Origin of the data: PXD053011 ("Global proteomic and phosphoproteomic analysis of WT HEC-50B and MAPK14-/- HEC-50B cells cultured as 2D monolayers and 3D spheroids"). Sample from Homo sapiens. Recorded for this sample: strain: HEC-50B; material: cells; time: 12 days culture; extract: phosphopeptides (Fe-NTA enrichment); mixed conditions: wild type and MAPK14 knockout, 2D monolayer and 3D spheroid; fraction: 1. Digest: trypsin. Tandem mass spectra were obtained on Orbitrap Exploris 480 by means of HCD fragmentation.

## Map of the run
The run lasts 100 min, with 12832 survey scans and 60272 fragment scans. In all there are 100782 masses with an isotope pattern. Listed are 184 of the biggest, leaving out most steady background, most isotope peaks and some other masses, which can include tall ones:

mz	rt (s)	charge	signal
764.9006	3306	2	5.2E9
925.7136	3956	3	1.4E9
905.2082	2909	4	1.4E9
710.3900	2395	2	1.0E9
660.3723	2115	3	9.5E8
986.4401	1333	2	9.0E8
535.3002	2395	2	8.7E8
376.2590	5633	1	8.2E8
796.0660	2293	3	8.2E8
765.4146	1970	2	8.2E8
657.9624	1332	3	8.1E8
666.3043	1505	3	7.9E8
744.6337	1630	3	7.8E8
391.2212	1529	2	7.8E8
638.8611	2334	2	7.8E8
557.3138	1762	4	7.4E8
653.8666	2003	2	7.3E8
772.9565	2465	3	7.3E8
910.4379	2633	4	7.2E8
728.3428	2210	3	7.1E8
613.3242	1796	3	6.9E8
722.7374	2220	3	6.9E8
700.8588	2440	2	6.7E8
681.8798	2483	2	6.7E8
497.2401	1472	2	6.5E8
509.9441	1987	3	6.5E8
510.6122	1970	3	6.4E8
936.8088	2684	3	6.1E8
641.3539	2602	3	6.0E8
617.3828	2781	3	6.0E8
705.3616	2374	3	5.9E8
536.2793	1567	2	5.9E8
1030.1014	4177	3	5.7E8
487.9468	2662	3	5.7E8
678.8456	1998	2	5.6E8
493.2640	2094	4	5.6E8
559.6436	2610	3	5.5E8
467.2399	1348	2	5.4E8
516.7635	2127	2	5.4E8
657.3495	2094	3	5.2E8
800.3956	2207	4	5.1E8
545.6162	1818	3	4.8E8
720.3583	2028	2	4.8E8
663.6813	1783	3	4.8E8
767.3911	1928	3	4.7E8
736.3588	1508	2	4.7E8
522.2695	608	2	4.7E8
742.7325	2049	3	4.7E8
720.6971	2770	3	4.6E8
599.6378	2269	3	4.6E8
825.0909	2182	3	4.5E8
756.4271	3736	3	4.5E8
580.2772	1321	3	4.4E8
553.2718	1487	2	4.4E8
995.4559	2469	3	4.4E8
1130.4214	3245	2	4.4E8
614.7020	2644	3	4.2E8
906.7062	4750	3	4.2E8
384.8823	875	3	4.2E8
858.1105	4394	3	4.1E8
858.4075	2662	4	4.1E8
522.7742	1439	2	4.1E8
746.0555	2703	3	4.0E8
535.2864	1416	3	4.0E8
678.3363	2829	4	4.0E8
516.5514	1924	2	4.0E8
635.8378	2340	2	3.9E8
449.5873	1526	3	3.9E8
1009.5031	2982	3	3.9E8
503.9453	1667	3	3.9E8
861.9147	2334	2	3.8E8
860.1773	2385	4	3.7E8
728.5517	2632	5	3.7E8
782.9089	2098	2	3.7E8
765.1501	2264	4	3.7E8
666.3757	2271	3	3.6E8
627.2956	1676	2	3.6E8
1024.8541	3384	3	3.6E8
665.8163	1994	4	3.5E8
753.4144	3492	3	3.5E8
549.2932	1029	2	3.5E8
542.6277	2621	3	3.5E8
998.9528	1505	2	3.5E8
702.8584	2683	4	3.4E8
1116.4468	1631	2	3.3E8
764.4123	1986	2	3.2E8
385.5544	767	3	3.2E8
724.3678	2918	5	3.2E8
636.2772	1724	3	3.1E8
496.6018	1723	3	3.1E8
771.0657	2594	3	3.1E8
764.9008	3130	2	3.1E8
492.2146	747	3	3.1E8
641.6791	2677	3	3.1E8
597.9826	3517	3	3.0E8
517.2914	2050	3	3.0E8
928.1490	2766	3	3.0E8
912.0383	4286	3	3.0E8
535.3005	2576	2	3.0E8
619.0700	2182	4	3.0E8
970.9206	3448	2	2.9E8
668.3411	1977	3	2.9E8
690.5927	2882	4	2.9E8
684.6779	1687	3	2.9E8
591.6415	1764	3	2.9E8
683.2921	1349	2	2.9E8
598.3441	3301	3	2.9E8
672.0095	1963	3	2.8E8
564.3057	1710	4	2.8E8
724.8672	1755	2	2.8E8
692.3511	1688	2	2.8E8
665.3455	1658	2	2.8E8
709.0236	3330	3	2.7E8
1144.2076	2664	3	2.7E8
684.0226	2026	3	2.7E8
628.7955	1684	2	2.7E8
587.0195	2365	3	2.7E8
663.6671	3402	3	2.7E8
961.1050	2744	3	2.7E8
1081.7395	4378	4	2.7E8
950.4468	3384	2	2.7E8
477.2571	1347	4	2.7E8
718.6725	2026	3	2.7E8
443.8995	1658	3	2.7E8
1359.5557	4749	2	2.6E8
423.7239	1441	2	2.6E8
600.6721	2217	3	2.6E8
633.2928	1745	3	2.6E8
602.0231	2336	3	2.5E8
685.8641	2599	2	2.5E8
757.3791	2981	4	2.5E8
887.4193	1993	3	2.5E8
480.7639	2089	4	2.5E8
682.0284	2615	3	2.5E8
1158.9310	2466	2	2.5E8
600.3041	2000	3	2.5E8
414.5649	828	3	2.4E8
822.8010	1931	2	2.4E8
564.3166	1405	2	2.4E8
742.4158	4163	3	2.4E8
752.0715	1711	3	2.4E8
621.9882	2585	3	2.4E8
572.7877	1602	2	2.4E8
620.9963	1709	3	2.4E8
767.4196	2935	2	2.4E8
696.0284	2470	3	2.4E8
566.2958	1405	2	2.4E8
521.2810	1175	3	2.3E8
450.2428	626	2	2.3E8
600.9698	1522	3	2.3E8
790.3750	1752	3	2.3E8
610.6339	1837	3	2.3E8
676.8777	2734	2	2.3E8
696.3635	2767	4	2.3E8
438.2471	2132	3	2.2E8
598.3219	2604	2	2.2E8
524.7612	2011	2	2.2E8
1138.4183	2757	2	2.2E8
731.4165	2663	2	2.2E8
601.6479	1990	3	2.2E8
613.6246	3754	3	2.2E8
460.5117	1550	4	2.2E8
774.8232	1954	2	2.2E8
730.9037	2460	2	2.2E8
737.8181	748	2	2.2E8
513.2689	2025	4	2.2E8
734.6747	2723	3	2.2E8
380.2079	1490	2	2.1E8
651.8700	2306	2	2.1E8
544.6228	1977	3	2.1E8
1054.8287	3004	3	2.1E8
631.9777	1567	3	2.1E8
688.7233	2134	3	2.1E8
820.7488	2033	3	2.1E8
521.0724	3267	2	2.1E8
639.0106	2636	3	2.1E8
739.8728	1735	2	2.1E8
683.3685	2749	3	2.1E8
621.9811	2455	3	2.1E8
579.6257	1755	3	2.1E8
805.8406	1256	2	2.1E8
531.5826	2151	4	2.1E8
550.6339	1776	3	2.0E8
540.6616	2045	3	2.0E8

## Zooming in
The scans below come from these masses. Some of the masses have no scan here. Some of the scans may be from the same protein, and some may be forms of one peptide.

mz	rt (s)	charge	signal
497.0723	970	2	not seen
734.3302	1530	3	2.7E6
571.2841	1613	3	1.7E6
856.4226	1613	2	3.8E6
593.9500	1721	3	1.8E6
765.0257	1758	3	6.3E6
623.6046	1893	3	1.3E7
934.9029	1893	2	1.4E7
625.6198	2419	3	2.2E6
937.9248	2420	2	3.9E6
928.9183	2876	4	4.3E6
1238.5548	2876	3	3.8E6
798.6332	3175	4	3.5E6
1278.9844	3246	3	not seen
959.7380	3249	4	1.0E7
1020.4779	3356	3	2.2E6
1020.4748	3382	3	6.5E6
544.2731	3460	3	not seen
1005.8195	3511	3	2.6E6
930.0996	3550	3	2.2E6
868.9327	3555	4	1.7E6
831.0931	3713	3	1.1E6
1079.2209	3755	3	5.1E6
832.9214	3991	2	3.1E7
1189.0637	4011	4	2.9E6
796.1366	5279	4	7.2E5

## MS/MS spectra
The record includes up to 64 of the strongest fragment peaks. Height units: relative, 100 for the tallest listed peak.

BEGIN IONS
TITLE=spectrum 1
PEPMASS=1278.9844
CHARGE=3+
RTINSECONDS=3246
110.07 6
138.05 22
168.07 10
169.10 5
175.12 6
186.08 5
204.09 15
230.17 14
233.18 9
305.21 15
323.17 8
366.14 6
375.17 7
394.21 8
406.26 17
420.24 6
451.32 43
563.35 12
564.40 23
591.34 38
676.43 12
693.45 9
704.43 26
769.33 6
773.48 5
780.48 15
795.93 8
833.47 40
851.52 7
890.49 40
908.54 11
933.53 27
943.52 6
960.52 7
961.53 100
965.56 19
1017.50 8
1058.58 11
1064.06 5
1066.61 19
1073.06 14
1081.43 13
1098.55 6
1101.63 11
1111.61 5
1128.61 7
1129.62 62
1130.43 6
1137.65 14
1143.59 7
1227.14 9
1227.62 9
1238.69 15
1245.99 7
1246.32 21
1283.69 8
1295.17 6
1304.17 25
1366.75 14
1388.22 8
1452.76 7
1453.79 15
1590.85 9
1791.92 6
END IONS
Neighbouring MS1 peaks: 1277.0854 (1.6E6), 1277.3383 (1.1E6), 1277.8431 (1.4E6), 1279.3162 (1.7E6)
Peaks accounted for: 451.32 -> y1 | 564.40 -> y2 | 693.45 -> y3 | 780.48 -> y4 | 851.52 -> y5 | 908.54 -> y6 | 965.56 -> y7 | 1066.61 -> y8 | 1137.65 -> y9 | 1238.69 -> y10 | 1366.75 -> y12 | 1453.79 -> y13 | 1590.85 -> y14 | 795.93 -> y14^2+ | 1073.06 -> y19^2+ | 406.26 -> b1 | 591.34 -> b3 | 704.43 -> b4 | 833.47 -> b5 | 890.49 -> b6 | 961.53 -> b7 | 1058.58 -> b8 | 1129.62 -> b9 | 1283.69 -> b11 | 1064.06 -> y19-H2O^2+ | 1227.14 -> y23-H3PO4^2+ | 1304.17 -> y25-H3PO4^2+ | 1388.22 -> y27-H3PO4^2+ | 943.52 -> b7-H2O | 1111.61 -> b9-H2O | 563.35 -> a3 | 676.43 -> a4 | 933.53 -> a7 | 1245.99 -> precursor-H3PO4^3+ | 169.10 -> int(AP) | 323.17 -> int(PAPG) | 394.21 -> int(PGPAA) | 110.07 -> imm H | 305.21 -> whole tag | 1246.32 -> precursor-H3PO4^3+ iso1
Proposed sequence: (+304.21)-TGQLEGAPAPGPAAS(+79.97)PQTLDHSGATATGGASELK(+304.21) with an M+1 precursor - 0.95

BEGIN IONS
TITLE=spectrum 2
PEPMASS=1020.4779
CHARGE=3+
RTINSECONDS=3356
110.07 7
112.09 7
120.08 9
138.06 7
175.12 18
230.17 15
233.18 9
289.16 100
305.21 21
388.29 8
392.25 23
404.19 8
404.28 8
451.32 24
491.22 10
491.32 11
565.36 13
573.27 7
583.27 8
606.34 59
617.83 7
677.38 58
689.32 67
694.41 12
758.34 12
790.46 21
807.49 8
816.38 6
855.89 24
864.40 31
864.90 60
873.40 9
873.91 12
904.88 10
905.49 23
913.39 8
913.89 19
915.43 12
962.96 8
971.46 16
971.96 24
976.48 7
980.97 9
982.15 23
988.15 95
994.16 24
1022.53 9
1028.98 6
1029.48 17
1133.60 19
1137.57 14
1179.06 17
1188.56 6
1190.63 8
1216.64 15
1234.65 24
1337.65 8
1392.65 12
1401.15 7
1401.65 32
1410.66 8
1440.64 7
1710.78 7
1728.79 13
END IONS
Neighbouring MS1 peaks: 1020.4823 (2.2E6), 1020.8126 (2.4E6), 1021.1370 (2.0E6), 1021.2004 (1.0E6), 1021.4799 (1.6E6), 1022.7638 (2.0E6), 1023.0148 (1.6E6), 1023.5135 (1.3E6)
Peaks accounted for: 175.12 -> y1 | 289.16 -> y3 | 404.19 -> y4 | 491.22 -> y5 | 689.32 -> y7 | 913.39 -> y18^2+ | 392.25 -> b1 | 491.32 -> b2 | 606.34 -> b3 | 677.38 -> b4 | 790.46 -> b5 | 905.49 -> b6 | 1133.60 -> b8 | 1234.65 -> b9 | 758.34 -> y8-H2O | 915.43 -> y9-NH3 | 573.27 -> y12-H2O^2+ | 864.40 -> y18-H3PO4^2+ | 904.88 -> y18-NH3^2+ | 971.46 -> y20-H3PO4^2+ | 1028.98 -> y21-H3PO4^2+ | 1216.64 -> b9-H2O | 112.09 -> imm R-NH3 | 305.21 -> whole tag | 864.90 -> y18-H3PO4^2+ iso1 | 971.96 -> y20-H3PO4^2+ iso1
Proposed sequence: (+304.21)-SVDALDDLTPPS(+79.97)TAESGSRSPTSN(+0.98)GGR - 0.90

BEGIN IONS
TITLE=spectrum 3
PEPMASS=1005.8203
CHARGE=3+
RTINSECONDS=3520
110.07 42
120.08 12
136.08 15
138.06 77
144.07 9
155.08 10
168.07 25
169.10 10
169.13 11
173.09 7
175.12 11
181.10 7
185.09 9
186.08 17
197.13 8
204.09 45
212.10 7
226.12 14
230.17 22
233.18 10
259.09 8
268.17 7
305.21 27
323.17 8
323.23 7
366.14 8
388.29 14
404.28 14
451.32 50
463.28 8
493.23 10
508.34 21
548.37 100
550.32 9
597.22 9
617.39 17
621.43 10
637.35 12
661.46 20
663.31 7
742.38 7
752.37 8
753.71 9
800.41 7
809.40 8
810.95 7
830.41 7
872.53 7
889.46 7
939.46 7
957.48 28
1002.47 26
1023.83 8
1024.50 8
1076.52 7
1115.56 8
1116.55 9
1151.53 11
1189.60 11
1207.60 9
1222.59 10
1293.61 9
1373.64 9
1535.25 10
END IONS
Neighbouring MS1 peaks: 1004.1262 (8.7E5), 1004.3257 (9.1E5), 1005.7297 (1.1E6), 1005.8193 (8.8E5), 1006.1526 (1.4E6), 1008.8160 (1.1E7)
Peaks accounted for: 451.32 -> y1 | 548.37 -> y2 | 661.46 -> y3 | 463.28 -> b2 | 550.32 -> b3 | 637.35 -> b4 | 752.37 -> b5 | 809.40 -> b6 | 1207.60 -> b10 | 1076.52 -> b9-H2O | 1189.60 -> b10-H2O | 305.21 -> whole tag
Proposed sequence: (+304.21)-ASSSDGPTSLPAS(+79.97)DEDPEGAVLPK(+304.21) - 0.30; alternatively (+304.21)-ASSSDGPT(+79.97)SLPASDEDPEGAVLPK(+304.21) - 0.30; alternatively (+304.21)-ASSSDGPTS(+79.97)LPASDEDPEGAVLPK(+304.21) - 0.25
The peaks do not settle the modification site.

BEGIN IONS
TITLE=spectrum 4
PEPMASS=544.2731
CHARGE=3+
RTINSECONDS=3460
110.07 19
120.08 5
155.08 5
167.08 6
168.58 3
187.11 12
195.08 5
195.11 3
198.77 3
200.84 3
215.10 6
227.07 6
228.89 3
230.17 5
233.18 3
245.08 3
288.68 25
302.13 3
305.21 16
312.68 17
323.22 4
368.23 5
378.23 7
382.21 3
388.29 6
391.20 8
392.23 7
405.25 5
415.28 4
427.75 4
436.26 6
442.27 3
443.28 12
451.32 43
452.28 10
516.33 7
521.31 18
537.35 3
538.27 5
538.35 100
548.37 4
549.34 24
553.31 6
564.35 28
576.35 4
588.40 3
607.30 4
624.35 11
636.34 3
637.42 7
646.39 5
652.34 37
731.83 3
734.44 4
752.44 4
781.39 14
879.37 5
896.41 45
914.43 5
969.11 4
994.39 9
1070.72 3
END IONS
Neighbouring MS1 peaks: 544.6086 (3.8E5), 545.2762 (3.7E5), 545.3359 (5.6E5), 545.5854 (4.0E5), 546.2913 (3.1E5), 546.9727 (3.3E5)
Peaks accounted for: 451.32 -> y1 | 538.35 -> y2 | 637.42 -> y3 | 752.44 -> y4 | 452.28 -> b1 | 879.37 -> b4 | 994.39 -> b5 | 734.44 -> y4-H2O | 521.31 -> b2-H3PO4 | 652.34 -> b3-H3PO4 | 781.39 -> b4-H3PO4 | 896.41 -> b5-H3PO4 | 538.27 -> precursor-H2O^3+ | 187.11 -> int(VS) | 215.10 -> int(DV) | 227.07 -> int(ED-H2O) | 245.08 -> int(ED) | 302.13 -> int(DVS) | 120.08 -> imm F | 305.21 -> whole tag
Proposed sequence: (+304.21)-FS(+79.97)MEDVSK(+304.21) - 0.99

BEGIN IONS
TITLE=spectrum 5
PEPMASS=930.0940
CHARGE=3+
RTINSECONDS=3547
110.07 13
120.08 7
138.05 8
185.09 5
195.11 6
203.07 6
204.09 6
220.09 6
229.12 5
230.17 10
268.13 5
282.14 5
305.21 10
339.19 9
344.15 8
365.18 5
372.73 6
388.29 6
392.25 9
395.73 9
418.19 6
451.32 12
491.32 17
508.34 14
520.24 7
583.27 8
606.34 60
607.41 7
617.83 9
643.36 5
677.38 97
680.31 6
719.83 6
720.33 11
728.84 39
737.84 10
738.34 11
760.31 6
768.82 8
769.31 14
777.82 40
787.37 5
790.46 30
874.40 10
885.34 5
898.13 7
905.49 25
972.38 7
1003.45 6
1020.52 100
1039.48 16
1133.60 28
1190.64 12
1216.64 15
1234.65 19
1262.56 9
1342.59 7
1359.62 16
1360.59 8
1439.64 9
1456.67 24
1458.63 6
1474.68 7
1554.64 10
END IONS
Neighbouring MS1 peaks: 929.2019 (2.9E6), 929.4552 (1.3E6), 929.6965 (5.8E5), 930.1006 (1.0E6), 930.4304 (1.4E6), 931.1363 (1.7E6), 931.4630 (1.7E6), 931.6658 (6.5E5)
Compared with scan 2, the neutral mass is about 271.15 Da lighter. Recurring here: that scan's b1, b2, b3, b4, b5, b6, b8 and b9. Shifted by that mass, divided by the ion's charge: that scan's y18^2+ to 777.82 (y15^2+ here).
Peaks accounted for: 220.09 -> y2 | 418.19 -> y4 | 885.34 -> y8 | 972.38 -> y9 | 1554.64 -> y15 | 777.82 -> y15^2+ | 392.25 -> b1 | 491.32 -> b2 | 606.34 -> b3 | 677.38 -> b4 | 790.46 -> b5 | 905.49 -> b6 | 1020.52 -> b7 | 1133.60 -> b8 | 1234.65 -> b9 | 203.07 -> y2-NH3 | 787.37 -> y8-H3PO4 | 874.40 -> y9-H3PO4 | 1003.45 -> y10-H3PO4 | 1262.56 -> y13-H3PO4 | 1359.62 -> y14-H3PO4 | 680.31 -> y14-H3PO4^2+ | 1456.67 -> y15-H3PO4 | 728.84 -> y15-H3PO4^2+ | 768.82 -> y15-H2O^2+ | 769.31 -> y15-NH3^2+ | 1216.64 -> b9-H2O | 185.09 -> int(PS) | 195.11 -> int(PP) | 229.12 -> int(LD) | 282.14 -> int(PPS) | 344.15 -> int(LDD) | 583.27 -> int(PPSTAE) | 305.21 -> whole tag
Proposed sequence: (+304.21)-SVDALDDLTPPSTAESGSRS(+79.97)PTSN - 0.75; alternatively (+304.21)-SVDALDDLTPPSTAESGS(+79.97)RSPTSN - 0.10
The peaks do not settle the modification site.

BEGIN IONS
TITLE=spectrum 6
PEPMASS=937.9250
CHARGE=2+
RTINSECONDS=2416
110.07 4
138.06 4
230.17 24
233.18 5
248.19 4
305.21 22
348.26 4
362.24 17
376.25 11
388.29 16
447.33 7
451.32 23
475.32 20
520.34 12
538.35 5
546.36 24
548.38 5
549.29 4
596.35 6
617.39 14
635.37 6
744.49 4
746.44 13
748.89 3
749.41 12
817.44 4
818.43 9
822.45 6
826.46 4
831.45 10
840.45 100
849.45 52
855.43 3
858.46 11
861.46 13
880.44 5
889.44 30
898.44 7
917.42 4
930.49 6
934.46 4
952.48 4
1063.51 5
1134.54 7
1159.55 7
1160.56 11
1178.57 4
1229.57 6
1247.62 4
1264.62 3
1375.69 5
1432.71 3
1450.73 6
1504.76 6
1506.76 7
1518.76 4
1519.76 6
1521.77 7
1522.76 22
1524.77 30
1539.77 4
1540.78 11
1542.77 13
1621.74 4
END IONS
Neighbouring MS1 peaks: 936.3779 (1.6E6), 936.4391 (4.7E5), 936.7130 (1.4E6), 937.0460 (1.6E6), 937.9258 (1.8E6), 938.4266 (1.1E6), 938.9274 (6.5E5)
Peaks accounted for: 451.32 -> y1 | 362.24 -> b1 | 475.32 -> b2 | 546.36 -> b3 | 617.39 -> b4 | 746.44 -> b5 | 861.46 -> b6 | 520.34 -> y2-H3PO4 | 635.37 -> y3-H3PO4 | 749.41 -> y5-H3PO4 | 930.49 -> b7-H3PO4 | 1159.55 -> b10-H3PO4 | 447.33 -> a2 | 305.21 -> whole tag
Proposed sequence: (+304.21)-GLAAEDS(+79.97)GGDS(+79.97)K(+304.21) - 0.99

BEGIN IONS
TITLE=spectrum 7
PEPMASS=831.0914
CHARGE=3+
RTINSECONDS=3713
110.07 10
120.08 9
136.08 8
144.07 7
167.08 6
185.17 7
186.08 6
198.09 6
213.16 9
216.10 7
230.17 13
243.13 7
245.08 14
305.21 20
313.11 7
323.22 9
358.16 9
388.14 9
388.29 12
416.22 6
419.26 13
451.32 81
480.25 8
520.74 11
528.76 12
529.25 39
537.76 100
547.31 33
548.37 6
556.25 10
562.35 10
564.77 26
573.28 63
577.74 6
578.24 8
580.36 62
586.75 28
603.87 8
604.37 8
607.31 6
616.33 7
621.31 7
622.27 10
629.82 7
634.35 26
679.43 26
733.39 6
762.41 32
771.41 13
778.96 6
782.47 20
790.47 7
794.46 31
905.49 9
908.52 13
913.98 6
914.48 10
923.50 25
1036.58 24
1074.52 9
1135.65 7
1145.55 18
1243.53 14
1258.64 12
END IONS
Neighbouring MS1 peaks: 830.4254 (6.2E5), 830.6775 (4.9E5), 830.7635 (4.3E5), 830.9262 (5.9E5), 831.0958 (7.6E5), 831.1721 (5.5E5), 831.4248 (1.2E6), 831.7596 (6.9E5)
Peaks accounted for: 451.32 -> y1 | 580.36 -> y2 | 679.43 -> y3 | 794.46 -> y4 | 923.50 -> y5 | 1036.58 -> y6 | 1135.65 -> y7 | 419.26 -> b1 | 547.31 -> b2 | 634.35 -> b3 | 762.41 -> b4 | 1243.53 -> b8 | 562.35 -> y2-H2O | 905.49 -> y5-H2O | 616.33 -> b3-H2O | 1074.52 -> b7-H3PO4 | 1145.55 -> b8-H3PO4 | 1258.64 -> b9-H3PO4 | 185.17 -> int(LV-CO) | 198.09 -> int(QS-H2O) | 213.16 -> int(LV) | 216.10 -> int(QS) | 243.13 -> int(LE) | 245.08 -> int(ED) | 358.16 -> int(LED) | 305.21 -> whole tag
Proposed sequence: (+304.21)-NQSQS(+79.97)QDALVLEDVEK(+304.21) - 0.99

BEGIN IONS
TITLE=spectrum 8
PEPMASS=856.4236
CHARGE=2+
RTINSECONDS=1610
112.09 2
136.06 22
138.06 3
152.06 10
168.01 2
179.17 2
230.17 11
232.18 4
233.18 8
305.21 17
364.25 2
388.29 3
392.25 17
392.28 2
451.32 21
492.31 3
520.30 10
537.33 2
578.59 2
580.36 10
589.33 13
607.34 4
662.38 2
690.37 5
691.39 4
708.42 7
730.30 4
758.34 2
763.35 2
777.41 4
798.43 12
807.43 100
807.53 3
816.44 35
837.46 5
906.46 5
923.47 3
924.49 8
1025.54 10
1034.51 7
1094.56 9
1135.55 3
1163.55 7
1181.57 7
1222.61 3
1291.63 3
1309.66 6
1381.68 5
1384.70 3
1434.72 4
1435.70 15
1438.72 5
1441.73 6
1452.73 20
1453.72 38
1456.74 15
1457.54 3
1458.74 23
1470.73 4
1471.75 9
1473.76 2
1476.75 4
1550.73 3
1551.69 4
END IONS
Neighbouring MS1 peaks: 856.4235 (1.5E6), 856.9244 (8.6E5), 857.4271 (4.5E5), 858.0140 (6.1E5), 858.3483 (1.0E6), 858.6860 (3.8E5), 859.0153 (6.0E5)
Peaks accounted for: 451.32 -> y1 | 580.36 -> y2 | 708.42 -> y3 | 837.46 -> y4 | 924.49 -> y5 | 1025.54 -> y6 | 392.25 -> b1 | 520.30 -> b2 | 691.39 -> y3-NH3 | 1094.56 -> y7-H3PO4 | 1222.61 -> y8-H3PO4 | 589.33 -> b3-H3PO4 | 690.37 -> b4-H3PO4 | 777.41 -> b5-H3PO4 | 1034.51 -> b7-H3PO4 | 1163.55 -> b8-H3PO4 | 364.25 -> a1 | 492.31 -> a2 | 807.43 -> precursor-H3PO4^2+ | 305.21 -> whole tag
Proposed sequence: (+304.21)-SQS(+79.97)TSEQEK(+304.21) - 0.85; alternatively (+304.21)-SQST(+79.97)SEQEK(+304.21) - 0.10
The peaks do not settle the modification site.

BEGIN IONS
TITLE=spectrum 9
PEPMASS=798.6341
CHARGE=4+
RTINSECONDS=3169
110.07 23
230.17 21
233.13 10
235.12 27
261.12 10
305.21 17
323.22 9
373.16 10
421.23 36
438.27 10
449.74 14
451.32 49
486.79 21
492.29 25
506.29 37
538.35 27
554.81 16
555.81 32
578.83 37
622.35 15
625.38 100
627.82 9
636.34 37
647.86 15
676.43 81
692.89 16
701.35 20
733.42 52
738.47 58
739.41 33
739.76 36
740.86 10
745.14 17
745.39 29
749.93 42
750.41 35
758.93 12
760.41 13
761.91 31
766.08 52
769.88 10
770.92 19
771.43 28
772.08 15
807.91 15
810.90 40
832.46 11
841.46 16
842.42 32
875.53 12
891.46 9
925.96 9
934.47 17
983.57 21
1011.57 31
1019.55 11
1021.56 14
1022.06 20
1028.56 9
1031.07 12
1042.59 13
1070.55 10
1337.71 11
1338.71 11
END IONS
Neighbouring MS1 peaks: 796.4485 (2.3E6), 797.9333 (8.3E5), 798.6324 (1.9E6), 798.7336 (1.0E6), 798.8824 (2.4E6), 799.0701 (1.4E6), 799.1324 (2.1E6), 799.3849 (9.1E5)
Peaks accounted for: 451.32 -> y1 | 538.35 -> y2 | 625.38 -> y3 | 738.47 -> y4 | 875.53 -> y5 | 438.27 -> y5^2+ | 486.79 -> y6^2+ | 841.46 -> b4 | 421.23 -> b4^2+ | 449.74 -> b5^2+ | 1011.57 -> b6 | 506.29 -> b6^2+ | 554.81 -> b7^2+ | 636.34 -> b8^2+ | 692.89 -> b9^2+ | 750.41 -> b10^2+ | 807.91 -> b11^2+ | 842.42 -> b12-H3PO4^2+ | 934.47 -> b14-H3PO4^2+ | 983.57 -> a6 | 110.07 -> imm H | 305.21 -> whole tag
Proposed sequence: (+304.21)-RHQDGLPYIDDS(+79.97)PSSS(+79.97)PHLSSK(+304.21) - 0.75; alternatively (+304.21)-RHQDGLPYIDDS(+79.97)PSS(+79.97)SPHLSSK(+304.21) - 0.15; alternatively (+304.21)-RHQDGLPYIDDS(+79.97)PS(+79.97)SSPHLSSK(+304.21) - 0.05
The peaks do not settle the modification site.

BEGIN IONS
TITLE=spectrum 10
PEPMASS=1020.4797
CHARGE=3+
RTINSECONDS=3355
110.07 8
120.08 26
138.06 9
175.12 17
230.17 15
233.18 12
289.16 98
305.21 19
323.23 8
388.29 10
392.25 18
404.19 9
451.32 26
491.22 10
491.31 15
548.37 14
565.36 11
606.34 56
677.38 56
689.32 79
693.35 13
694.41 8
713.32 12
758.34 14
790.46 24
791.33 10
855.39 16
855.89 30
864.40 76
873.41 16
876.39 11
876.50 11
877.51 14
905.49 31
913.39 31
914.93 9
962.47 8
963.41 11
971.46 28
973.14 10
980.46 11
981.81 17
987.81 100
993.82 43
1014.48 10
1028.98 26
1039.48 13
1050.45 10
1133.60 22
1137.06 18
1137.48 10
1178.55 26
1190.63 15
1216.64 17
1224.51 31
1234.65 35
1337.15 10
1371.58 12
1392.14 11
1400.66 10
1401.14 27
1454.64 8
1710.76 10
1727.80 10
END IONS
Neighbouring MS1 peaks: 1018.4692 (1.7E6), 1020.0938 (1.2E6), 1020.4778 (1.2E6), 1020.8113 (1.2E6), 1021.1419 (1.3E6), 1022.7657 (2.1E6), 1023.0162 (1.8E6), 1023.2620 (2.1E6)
The same precursor as scan 2 and at about the same time. A modification may sit on another residue here, which would move the fragments between the two sites. Shared peaks include that scan's b8, b9, y1, y3, y4, y5, y7 and y18^2+.
Peaks accounted for: 175.12 -> y1 | 289.16 -> y3 | 404.19 -> y4 | 491.22 -> y5 | 689.32 -> y7 | 913.39 -> y18^2+ | 392.25 -> b1 | 491.31 -> b2 | 606.34 -> b3 | 677.38 -> b4 | 790.46 -> b5 | 905.49 -> b6 | 1133.60 -> b8 | 1234.65 -> b9 | 758.34 -> y8-H2O | 1727.80 -> y18-H3PO4 | 864.40 -> y18-H3PO4^2+ | 914.93 -> y19-H3PO4^2+ | 971.46 -> y20-H3PO4^2+ | 1028.98 -> y21-H3PO4^2+ | 1178.55 -> y24-H3PO4^2+ | 1216.64 -> b9-H2O | 1137.06 -> b20-H3PO4^2+ | 1337.15 -> b24-H3PO4^2+ | 987.81 -> precursor-H3PO4^3+ | 1014.48 -> precursor-H2O^3+ | 305.21 -> whole tag
Proposed sequence: (+304.21)-SVDALDDLTPPSTAES(+79.97)GSRSPTSN(+0.98)GGR - 0.90

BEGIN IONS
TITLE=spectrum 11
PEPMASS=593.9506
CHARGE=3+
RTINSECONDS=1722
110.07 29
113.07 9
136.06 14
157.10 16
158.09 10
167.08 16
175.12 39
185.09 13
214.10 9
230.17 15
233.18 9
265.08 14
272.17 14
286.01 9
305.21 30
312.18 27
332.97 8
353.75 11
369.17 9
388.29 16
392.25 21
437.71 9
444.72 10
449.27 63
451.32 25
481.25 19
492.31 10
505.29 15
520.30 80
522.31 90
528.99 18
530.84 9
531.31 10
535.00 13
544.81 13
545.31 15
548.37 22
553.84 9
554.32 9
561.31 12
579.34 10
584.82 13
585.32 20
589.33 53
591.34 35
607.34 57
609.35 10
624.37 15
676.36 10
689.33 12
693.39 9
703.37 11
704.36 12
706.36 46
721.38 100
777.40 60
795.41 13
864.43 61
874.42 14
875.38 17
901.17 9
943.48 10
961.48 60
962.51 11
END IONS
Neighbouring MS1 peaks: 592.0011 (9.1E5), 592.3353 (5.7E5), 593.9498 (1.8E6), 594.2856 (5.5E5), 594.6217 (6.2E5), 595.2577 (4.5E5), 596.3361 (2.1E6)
Peaks accounted for: 175.12 -> y1 | 312.18 -> y2 | 522.31 -> y4 | 875.38 -> y7 | 392.25 -> b1 | 449.27 -> b2 | 520.30 -> b3 | 607.34 -> b4 | 721.38 -> b5 | 158.09 -> y1-NH3 | 505.29 -> y4-NH3 | 591.34 -> y5-H3PO4 | 706.36 -> y6-H3PO4 | 777.40 -> y7-H3PO4 | 864.43 -> y8-H3PO4 | 961.48 -> y9-H3PO4 | 481.25 -> y9-H3PO4^2+ | 589.33 -> b4-H2O | 703.37 -> b5-H2O | 704.36 -> b5-NH3 | 492.31 -> a3 | 579.34 -> a4 | 693.39 -> a5 | 157.10 -> int(PS-CO) | 167.08 -> int(PS-H2O) | 185.09 -> int(PS) | 110.07 -> imm H | 305.21 -> whole tag
Proposed sequence: (+304.21)-SGASNPSADS(+79.97)PLHR - 0.98

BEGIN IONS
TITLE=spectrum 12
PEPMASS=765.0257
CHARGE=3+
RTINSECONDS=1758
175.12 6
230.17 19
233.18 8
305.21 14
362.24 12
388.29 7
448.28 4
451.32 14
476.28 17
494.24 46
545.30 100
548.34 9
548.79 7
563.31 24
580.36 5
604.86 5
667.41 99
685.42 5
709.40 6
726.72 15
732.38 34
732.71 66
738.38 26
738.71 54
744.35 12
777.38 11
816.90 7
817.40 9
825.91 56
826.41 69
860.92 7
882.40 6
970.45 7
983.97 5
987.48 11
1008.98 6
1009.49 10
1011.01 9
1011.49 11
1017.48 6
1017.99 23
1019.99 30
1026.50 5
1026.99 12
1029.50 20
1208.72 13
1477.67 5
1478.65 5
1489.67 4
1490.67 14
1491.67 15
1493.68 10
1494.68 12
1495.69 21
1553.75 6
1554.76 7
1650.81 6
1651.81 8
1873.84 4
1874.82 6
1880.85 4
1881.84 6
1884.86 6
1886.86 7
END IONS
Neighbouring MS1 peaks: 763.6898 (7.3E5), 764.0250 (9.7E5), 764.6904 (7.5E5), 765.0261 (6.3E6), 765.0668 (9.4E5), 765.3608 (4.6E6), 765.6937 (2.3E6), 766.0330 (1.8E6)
Peaks accounted for: 451.32 -> y1 | 580.36 -> y2 | 709.40 -> y3 | 548.79 -> y6^2+ | 1553.75 -> y11 | 777.38 -> y11^2+ | 1650.81 -> y12 | 825.91 -> y12^2+ | 362.24 -> b1 | 476.28 -> b2 | 816.90 -> y12-H2O^2+ | 817.40 -> y12-NH3^2+ | 545.30 -> b3-H3PO4 | 448.28 -> a2 | 305.21 -> whole tag | 826.41 -> y12^2+ iso1 | 1554.76 -> y11 iso1 | 1651.81 -> y12 iso1
Proposed sequence: (+304.21)-GNS(+79.97)PPSSGEAC(+57.02)REEK(+304.21) - 0.90

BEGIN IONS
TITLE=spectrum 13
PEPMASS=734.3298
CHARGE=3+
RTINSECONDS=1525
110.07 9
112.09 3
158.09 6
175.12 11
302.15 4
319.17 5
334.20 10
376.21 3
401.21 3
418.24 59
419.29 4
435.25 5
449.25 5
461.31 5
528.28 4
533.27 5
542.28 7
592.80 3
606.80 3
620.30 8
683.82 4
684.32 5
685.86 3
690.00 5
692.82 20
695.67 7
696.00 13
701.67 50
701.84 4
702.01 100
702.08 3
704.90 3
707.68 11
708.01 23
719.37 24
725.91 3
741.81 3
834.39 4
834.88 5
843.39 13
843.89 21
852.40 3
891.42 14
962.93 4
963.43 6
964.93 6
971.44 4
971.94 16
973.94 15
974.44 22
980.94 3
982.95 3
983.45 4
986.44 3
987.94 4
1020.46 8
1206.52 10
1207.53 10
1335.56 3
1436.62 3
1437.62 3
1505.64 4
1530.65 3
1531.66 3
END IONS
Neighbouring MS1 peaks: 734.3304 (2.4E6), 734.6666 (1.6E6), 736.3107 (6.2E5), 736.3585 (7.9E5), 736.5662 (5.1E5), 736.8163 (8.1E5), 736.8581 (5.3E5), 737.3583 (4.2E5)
Peaks accounted for: 175.12 -> y1 | 319.17 -> y3 | 418.24 -> y4 | 533.27 -> y5 | 620.30 -> y6 | 719.37 -> y7 | 834.39 -> y8 | 891.42 -> y9 | 1020.46 -> y10 | 1206.52 -> y12 | 1335.56 -> y13 | 1436.62 -> y14 | 461.31 -> b1 | 741.81 -> b10^2+ | 158.09 -> y1-NH3 | 302.15 -> y3-NH3 | 401.21 -> y4-NH3 | 1505.64 -> y15-H3PO4 | 334.20 -> b3-H3PO4^2+ | 449.25 -> b5-H3PO4^2+ | 542.28 -> b7-H3PO4^2+ | 606.80 -> b8-H3PO4^2+ | 692.82 -> b10-H3PO4^2+ | 843.39 -> b13-H3PO4^2+ | 701.67 -> precursor-H3PO4^3+ | 110.07 -> imm H | 112.09 -> imm R-NH3 | 702.01 -> precursor-H3PO4^3+ iso1 | 843.89 -> b13-H3PO4^2+ iso1 | 1207.53 -> y12 iso1 | 1437.62 -> y14 iso1
Proposed sequence: (+304.21)-RHS(+79.97)TEGEEGDVSDVGSR - 0.98

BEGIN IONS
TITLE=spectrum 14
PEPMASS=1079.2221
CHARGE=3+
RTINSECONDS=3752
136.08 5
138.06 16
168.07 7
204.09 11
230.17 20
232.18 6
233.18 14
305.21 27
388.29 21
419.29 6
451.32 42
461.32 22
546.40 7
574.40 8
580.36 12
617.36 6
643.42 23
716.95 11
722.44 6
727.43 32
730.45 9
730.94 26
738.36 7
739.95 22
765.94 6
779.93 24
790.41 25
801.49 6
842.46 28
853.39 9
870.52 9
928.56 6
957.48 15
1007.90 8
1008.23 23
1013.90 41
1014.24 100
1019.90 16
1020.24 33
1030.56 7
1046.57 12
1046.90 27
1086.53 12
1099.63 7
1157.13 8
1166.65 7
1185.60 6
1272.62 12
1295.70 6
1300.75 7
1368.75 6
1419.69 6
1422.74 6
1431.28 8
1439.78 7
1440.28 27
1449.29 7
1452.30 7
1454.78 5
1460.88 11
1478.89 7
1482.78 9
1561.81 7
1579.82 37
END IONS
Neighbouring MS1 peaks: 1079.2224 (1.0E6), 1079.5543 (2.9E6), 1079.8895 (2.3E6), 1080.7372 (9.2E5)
Peaks accounted for: 451.32 -> y1 | 580.36 -> y2 | 727.43 -> y3 | 842.46 -> y4 | 957.48 -> y5 | 1086.53 -> y6 | 1185.60 -> y7 | 1272.62 -> y8 | 1579.82 -> y11 | 790.41 -> y11^2+ | 461.32 -> b1 | 574.40 -> b2 | 1561.81 -> y11-H2O | 643.42 -> b3-H3PO4 | 730.45 -> b4-H3PO4 | 801.49 -> b5-H3PO4 | 779.93 -> b9-H3PO4^2+ | 546.40 -> a2 | 305.21 -> whole tag
Proposed sequence: (+304.21)-RLS(+79.97)SAS(+79.97)TGK(+304.21)PPLSVEDDFEK(+304.21) - 0.35; alternatively (+304.21)-RLS(+79.97)SAST(+79.97)GK(+304.21)PPLSVEDDFEK(+304.21) - 0.20; alternatively (+304.21)-RLSS(+79.97)AS(+79.97)TGK(+304.21)PPLSVEDDFEK(+304.21) - 0.20; alternatively (+304.21)-RLSS(+79.97)AST(+79.97)GK(+304.21)PPLSVEDDFEK(+304.21) - 0.10
The peaks do not settle the modification site.

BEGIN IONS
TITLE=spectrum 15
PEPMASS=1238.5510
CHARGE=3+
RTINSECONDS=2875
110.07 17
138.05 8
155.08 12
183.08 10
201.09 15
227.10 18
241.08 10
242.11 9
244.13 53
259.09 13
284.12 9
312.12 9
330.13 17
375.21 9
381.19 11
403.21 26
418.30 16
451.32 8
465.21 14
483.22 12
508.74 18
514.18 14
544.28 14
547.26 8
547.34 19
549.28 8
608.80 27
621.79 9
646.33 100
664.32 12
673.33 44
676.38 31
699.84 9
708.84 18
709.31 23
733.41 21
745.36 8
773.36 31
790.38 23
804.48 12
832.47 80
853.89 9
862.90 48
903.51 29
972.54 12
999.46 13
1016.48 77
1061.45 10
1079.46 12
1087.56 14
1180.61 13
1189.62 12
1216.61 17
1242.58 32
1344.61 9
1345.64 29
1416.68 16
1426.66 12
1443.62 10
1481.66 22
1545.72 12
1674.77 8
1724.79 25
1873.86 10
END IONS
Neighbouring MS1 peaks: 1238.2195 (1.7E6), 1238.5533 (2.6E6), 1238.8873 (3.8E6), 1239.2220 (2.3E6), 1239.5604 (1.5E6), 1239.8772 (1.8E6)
Peaks accounted for: nothing assigned
Proposed sequence: unidentified

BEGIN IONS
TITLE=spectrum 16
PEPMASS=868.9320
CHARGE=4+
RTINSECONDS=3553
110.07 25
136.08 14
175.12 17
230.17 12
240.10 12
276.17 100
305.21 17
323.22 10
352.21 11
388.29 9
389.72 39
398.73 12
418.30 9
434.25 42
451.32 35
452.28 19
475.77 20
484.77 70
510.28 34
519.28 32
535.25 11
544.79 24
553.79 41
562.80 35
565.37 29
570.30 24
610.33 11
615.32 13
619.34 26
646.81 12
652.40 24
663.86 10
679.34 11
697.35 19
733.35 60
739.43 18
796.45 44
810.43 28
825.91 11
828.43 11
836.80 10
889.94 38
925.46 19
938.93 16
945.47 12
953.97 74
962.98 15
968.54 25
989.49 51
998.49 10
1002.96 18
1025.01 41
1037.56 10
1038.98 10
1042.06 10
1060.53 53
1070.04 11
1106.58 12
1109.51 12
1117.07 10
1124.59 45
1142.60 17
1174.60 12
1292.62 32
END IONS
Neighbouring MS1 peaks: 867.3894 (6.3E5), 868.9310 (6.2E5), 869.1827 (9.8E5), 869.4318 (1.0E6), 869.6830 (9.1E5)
Peaks accounted for: 175.12 -> y1 | 276.17 -> y2 | 535.25 -> y5 | 733.35 -> y7 | 938.93 -> y18^2+ | 1002.96 -> y20^2+ | 1109.51 -> y23^2+ | 452.28 -> b1 | 565.37 -> b2 | 652.40 -> b3 | 739.43 -> b4 | 796.45 -> b5 | 968.54 -> b7 | 1142.60 -> b9 | 1042.06 -> b20^2+ | 1292.62 -> y13-H3PO4 | 646.81 -> y13-H3PO4^2+ | 825.91 -> y16-H3PO4^2+ | 889.94 -> y18-H3PO4^2+ | 925.46 -> y19-H3PO4^2+ | 953.97 -> y20-H3PO4^2+ | 989.49 -> y21-H3PO4^2+ | 1025.01 -> y22-H3PO4^2+ | 1060.53 -> y23-H3PO4^2+ | 1117.07 -> y24-H3PO4^2+ | 1037.56 -> b8-H2O | 1124.59 -> b9-H2O | 305.21 -> whole tag
Proposed sequence: (+304.21)-FLSSGATSSLAAAGAGATTRPPPAQS(+79.97)PTGSDTR - 0.99

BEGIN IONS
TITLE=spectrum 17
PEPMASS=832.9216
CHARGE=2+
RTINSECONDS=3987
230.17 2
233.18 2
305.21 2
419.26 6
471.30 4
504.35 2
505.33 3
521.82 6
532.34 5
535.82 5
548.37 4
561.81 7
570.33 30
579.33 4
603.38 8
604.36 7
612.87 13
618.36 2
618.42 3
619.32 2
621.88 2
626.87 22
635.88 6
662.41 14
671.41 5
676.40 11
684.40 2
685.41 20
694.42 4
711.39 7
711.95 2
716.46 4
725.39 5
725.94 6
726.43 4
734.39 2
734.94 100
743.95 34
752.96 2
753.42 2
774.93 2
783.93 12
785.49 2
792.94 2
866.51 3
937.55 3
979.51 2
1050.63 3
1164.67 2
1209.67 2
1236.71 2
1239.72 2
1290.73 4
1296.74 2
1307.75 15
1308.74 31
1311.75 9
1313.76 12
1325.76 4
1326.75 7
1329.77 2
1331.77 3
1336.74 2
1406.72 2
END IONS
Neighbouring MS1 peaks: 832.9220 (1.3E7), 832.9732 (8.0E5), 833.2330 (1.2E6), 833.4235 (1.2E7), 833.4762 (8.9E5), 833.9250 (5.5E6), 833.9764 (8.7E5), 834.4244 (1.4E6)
Peaks accounted for: 419.26 -> b1 | 532.34 -> b2 | 603.38 -> b3 | 716.46 -> b4 | 684.40 -> y6-H3PO4 | 785.49 -> b5-H3PO4 | 471.30 -> b6-H3PO4^2+ | 535.82 -> b7-H3PO4^2+ | 619.32 -> b8-H3PO4^2+ | 725.39 -> b10-H3PO4^2+ | 504.35 -> a2 | 783.93 -> precursor-H3PO4^2+ | 305.21 -> whole tag
Proposed sequence: (+304.21)-NLALS(+79.97)RES(+79.97)LVV - 0.90

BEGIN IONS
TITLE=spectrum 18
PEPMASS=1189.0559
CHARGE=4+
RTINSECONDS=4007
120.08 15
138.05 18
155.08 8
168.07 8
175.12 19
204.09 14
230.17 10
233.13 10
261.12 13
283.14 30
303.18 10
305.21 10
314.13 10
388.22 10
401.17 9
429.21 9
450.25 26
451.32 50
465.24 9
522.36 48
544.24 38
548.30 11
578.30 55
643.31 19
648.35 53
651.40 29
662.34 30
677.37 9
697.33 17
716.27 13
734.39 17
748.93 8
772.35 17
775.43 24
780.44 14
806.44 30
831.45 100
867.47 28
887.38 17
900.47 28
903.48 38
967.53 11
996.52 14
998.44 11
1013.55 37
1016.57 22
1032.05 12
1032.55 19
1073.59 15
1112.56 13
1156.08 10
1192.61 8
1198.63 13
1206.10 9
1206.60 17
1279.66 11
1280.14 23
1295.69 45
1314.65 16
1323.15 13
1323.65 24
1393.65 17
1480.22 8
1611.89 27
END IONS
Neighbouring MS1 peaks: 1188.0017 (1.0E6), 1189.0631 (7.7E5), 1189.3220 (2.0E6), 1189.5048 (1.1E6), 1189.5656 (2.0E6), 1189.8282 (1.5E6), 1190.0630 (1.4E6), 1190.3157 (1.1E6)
Peaks accounted for: 175.12 -> y1 | 303.18 -> y2 | 450.25 -> y3 | 578.30 -> y4 | 677.37 -> y5 | 734.39 -> y6 | 831.45 -> y7 | 998.44 -> y8 | 697.33 -> y12^2+ | 548.30 -> b2 | 662.34 -> b3 | 775.43 -> b4 | 903.48 -> b5 | 1016.57 -> b6 | 1073.59 -> b7 | 748.93 -> b11^2+ | 1611.89 -> b12 | 806.44 -> b12^2+ | 967.53 -> b15^2+ | 1032.05 -> b16^2+ | 1206.10 -> b19^2+ | 1323.15 -> b21^2+ | 900.47 -> y8-H3PO4 | 1013.55 -> y9-H3PO4 | 1198.63 -> y11-H3PO4 | 1295.69 -> y12-H3PO4 | 648.35 -> y12-H3PO4^2+ | 155.08 -> int(GP) | 283.14 -> int(PGQ) | 314.13 -> int(PTD) | 401.17 -> int(SPTD) | 120.08 -> imm F | 305.21 -> whole tag | 1032.55 -> b16^2+ iso1 | 1206.60 -> b19^2+ iso1 | 1323.65 -> b21^2+ iso1
Proposed sequence: (+304.21)-NENLQLGPLGRDPPQEC(+57.02)STFSPTDSGEEPGQLS(+79.97)PGVQFQR - 0.99

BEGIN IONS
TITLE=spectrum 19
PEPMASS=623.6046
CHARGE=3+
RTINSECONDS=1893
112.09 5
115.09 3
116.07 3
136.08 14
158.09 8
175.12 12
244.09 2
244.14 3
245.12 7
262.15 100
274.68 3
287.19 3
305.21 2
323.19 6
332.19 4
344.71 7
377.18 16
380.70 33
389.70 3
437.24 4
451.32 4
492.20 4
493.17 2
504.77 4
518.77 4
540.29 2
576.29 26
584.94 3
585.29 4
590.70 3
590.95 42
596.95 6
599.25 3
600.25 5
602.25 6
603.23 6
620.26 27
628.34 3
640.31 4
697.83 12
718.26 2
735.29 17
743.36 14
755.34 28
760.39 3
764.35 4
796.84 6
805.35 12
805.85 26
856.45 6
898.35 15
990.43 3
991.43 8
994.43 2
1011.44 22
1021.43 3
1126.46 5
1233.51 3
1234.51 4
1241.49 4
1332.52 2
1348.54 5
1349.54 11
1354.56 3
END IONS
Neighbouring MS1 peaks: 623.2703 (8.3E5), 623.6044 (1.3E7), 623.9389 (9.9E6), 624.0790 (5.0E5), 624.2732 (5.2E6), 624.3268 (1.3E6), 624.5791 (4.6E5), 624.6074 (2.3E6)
Peaks accounted for: 175.12 -> y1 | 262.15 -> y2 | 377.18 -> y3 | 492.20 -> y4 | 620.26 -> y5 | 735.29 -> y6 | 898.35 -> y7 | 1011.44 -> y8 | 1126.46 -> y9 | 1241.49 -> y10 | 158.09 -> y1-NH3 | 244.14 -> y2-H2O | 245.12 -> y2-NH3 | 602.25 -> y5-H2O | 603.23 -> y5-NH3 | 718.26 -> y6-NH3 | 323.19 -> b3-H3PO4^2+ | 760.39 -> b4-H3PO4 | 380.70 -> b4-H3PO4^2+ | 437.24 -> b5-H3PO4^2+ | 518.77 -> b6-H3PO4^2+ | 576.29 -> b7-H3PO4^2+ | 640.31 -> b8-H3PO4^2+ | 697.83 -> b9-H3PO4^2+ | 755.34 -> b10-H3PO4^2+ | 590.95 -> precursor-H3PO4^3+ | 244.09 -> int(DQ) | 112.09 -> imm R-NH3 | 136.08 -> imm Y | 305.21 -> whole tag
Proposed sequence: (+304.21)-S(+79.97)RDDLYDQDDSR - 0.99

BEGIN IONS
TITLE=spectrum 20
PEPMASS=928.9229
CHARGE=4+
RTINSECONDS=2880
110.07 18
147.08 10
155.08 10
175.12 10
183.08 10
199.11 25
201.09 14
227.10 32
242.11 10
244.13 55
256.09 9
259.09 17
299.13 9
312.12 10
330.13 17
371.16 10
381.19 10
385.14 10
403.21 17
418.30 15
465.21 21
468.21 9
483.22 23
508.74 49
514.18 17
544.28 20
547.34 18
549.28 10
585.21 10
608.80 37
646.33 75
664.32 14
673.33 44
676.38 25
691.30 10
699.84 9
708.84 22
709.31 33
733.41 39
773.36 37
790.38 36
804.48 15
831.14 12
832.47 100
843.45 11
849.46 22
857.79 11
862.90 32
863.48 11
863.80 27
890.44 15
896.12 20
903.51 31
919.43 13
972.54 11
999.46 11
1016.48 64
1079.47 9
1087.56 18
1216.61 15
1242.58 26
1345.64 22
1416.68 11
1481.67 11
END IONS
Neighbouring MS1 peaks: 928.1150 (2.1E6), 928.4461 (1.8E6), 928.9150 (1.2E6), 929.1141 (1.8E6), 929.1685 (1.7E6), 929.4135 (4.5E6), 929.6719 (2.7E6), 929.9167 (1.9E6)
Peaks accounted for: 919.43 -> y12^2+ | 1087.56 -> b7 | 1216.61 -> b8 | 1345.64 -> b9 | 110.07 -> imm H
Proposed sequence: (+304.21)-SSWIDPPEEEHS(+79.97)PQLTQAELES(+79.97)C(+57.02)M(+15.99)K(+304.21) - 0.30; alternatively (+304.21)-S(+79.97)ASFQDVDTANSSC(+57.02)HHQDRGGALQDRESPR - 0.10; alternatively (+304.21)-SSWIDPPEEEHS(+79.97)PQLT(+79.97)QAELESC(+57.02)M(+15.99)K(+304.21) - 0.05

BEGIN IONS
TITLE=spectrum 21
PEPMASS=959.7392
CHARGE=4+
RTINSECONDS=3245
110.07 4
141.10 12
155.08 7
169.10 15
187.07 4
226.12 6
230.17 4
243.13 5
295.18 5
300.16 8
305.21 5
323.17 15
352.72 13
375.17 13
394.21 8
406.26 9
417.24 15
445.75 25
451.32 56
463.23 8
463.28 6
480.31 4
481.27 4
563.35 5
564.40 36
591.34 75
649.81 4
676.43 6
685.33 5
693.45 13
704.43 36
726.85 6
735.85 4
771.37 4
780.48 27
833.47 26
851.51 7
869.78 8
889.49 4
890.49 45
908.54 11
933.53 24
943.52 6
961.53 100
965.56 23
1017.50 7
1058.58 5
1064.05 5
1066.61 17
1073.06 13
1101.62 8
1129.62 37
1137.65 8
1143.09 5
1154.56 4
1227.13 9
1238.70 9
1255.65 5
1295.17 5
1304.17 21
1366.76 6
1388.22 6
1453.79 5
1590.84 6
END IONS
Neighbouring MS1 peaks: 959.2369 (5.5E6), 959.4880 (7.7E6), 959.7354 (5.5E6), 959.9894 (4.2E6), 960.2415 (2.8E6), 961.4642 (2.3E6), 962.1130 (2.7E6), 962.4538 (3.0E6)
Peaks accounted for: 451.32 -> y1 | 564.40 -> y2 | 693.45 -> y3 | 780.48 -> y4 | 851.51 -> y5 | 908.54 -> y6 | 965.56 -> y7 | 1066.61 -> y8 | 1137.65 -> y9 | 1238.70 -> y10 | 1366.76 -> y12 | 1453.79 -> y13 | 1590.84 -> y14 | 1073.06 -> y19^2+ | 771.37 -> y20^3+ | 406.26 -> b1 | 463.28 -> b2 | 591.34 -> b3 | 704.43 -> b4 | 833.47 -> b5 | 890.49 -> b6 | 961.53 -> b7 | 1058.58 -> b8 | 1129.62 -> b9 | 1064.05 -> y19-H2O^2+ | 1143.09 -> y21-H3PO4^2+ | 1227.13 -> y23-H3PO4^2+ | 1255.65 -> y24-H3PO4^2+ | 1304.17 -> y25-H3PO4^2+ | 1388.22 -> y27-H3PO4^2+ | 943.52 -> b7-H2O | 563.35 -> a3 | 676.43 -> a4 | 933.53 -> a7 | 1101.62 -> a9 | 141.10 -> int(AP-CO) | 155.08 -> int(PG) | 169.10 -> int(AP) | 187.07 -> int(EG) | 226.12 -> int(PQ) | 243.13 -> int(LE) | 300.16 -> int(LEG) | 323.17 -> int(PAPG) | 394.21 -> int(PGPAA) | 110.07 -> imm H | 305.21 -> whole tag
Proposed sequence: (+304.21)-TGQLEGAPAPGPAAS(+79.97)PQTLDHSGATATGGASELK(+304.21) with an M+2 precursor - 0.95

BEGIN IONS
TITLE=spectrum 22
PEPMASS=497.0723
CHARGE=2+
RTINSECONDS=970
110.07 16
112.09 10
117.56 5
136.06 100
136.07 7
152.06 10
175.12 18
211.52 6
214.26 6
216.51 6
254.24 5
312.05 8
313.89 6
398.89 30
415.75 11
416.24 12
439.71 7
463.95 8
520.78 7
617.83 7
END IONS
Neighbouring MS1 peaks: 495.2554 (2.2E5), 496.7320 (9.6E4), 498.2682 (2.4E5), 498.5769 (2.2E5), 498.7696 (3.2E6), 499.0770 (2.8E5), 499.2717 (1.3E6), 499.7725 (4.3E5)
Peaks accounted for: nothing assigned
Proposed sequence: unassigned

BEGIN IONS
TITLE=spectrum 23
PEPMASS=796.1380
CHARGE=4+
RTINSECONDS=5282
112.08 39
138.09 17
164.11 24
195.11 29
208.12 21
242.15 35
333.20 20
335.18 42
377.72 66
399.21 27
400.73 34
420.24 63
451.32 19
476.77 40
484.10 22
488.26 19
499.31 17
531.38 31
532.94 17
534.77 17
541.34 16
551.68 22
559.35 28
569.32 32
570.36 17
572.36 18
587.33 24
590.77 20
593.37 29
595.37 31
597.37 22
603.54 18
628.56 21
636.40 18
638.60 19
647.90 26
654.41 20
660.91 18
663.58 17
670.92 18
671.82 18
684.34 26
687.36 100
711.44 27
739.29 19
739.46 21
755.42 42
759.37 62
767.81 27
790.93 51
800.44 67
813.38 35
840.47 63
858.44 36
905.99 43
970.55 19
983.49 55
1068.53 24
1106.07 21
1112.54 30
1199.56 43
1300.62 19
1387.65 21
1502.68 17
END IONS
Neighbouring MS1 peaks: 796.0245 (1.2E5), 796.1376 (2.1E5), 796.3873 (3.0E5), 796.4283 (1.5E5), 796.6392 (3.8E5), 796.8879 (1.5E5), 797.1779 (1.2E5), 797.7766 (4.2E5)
Peaks accounted for: 399.21 -> y3 | 569.32 -> y5 | 684.34 -> y6 | 813.38 -> y7 | 983.49 -> y9 | 1112.54 -> y10 | 1199.56 -> y11 | 1300.62 -> y12 | 1387.65 -> y13 | 1502.68 -> y14 | 420.24 -> b1 | 1068.53 -> b7 | 687.36 -> b4-H3PO4 | 800.44 -> b5-H3PO4 | 970.55 -> b7-H3PO4
Proposed sequence: (+304.21)-DPTS(+79.97)LLGVLQAEADSTSEGLEDAVHSR - 0.55; alternatively (+304.21)-DPT(+79.97)SLLGVLQAEADSTSEGLEDAVHSR - 0.45
The peaks do not settle the modification site.

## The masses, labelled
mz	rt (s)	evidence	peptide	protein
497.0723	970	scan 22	no label	-
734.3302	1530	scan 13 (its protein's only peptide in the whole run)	(+304.21)-RHS(+79.97)TEGEEGDVSDVGSR	FBXO41 (rests on one peptide)
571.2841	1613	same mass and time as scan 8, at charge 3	(+304.21)-SQS(+79.97)TSEQEK(+304.21) (site uncertain)	BCR
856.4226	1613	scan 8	(+304.21)-SQS(+79.97)TSEQEK(+304.21) (site uncertain)	BCR
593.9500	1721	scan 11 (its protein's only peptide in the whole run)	(+304.21)-SGASNPSADS(+79.97)PLHR	FOXA1 (rests on one peptide)
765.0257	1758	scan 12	(+304.21)-GNS(+79.97)PPSSGEAC(+57.02)REEK(+304.21)	NAA10
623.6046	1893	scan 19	(+304.21)-S(+79.97)RDDLYDQDDSR	LSR
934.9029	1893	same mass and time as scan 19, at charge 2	(+304.21)-S(+79.97)RDDLYDQDDSR	LSR
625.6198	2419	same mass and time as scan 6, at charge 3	(+304.21)-GLAAEDS(+79.97)GGDS(+79.97)K(+304.21)	NAA10
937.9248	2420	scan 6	(+304.21)-GLAAEDS(+79.97)GGDS(+79.97)K(+304.21)	NAA10
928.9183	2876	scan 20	(+304.21)-SSWIDPPEEEHS(+79.97)PQLTQAELES(+79.97)C(+57.02)M(+15.99)K(+304.21) (only a guess)	ANO8, if the peptide is right
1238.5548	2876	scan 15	no label	-
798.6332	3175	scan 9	(+304.21)-RHQDGLPYIDDS(+79.97)PSSS(+79.97)PHLSSK(+304.21) (site uncertain)	BCR
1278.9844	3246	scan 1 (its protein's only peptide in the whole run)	(+304.21)-TGQLEGAPAPGPAAS(+79.97)PQTLDHSGATATGGASELK(+304.21) with an M+1 precursor	FOXA1 (rests on one peptide)
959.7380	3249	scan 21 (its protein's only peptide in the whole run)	(+304.21)-TGQLEGAPAPGPAAS(+79.97)PQTLDHSGATATGGASELK(+304.21) with an M+2 precursor	FOXA1 (rests on one peptide)
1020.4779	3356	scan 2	(+304.21)-SVDALDDLTPPS(+79.97)TAESGSRSPTSN(+0.98)GGR	LSR
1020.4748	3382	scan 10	(+304.21)-SVDALDDLTPPSTAES(+79.97)GSRSPTSN(+0.98)GGR	LSR
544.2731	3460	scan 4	(+304.21)-FS(+79.97)MEDVSK(+304.21)	CDK18
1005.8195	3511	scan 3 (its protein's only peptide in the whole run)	(+304.21)-ASSSDGPTSLPAS(+79.97)DEDPEGAVLPK(+304.21) (site uncertain)	RFX2 (rests on one peptide)
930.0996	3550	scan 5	(+304.21)-SVDALDDLTPPSTAESGSRS(+79.97)PTSN (site uncertain)	LSR
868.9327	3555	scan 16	(+304.21)-FLSSGATSSLAAAGAGATTRPPPAQS(+79.97)PTGSDTR	ANO8
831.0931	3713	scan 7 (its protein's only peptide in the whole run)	(+304.21)-NQSQS(+79.97)QDALVLEDVEK(+304.21)	ABCC2 (rests on one peptide)
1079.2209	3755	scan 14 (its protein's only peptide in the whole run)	(+304.21)-RLS(+79.97)SAS(+79.97)TGK(+304.21)PPLSVEDDFEK(+304.21) (site uncertain)	ZC3H11A (or a close relative) (rests on one peptide)
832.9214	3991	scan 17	(+304.21)-NLALS(+79.97)RES(+79.97)LVV	LSR
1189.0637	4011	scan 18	(+304.21)-NENLQLGPLGRDPPQEC(+57.02)STFSPTDSGEEPGQLS(+79.97)PGVQFQR	CDK18
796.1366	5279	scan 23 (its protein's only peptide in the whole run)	(+304.21)-DPTS(+79.97)LLGVLQAEADSTSEGLEDAVHSR (site uncertain)	INF2 (rests on one peptide)

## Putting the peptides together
- Scans 1, 11 and 21: 2 peptides of Hepatocyte nuclear factor 3-alpha (FOXA1, P55317). These scans cover residues 298-311 and 317-350 of its 472 residues.
- Scans 2, 5, 10, 17 and 19: 4 peptides of Lipolysis-stimulated lipoprotein receptor (LSR, Q86X29). These scans cover residues 493-519, 530-541 and 639-649 of its 649 residues.
- Scans 4 and 18: 2 peptides of Cyclin-dependent kinase 18 (CDK18, Q07002). These scans cover residues 42-81 and 88-95 of its 474 residues.
- Scans 6 and 12: 2 peptides of N-alpha-acetyltransferase 10 (NAA10, P41227). These scans cover residues 184-210 of its 235 residues.
- Scans 8 and 9: 2 peptides of Breakpoint cluster region protein (BCR, P11274). These scans cover residues 299-307 and 448-469 of its 1271 residues.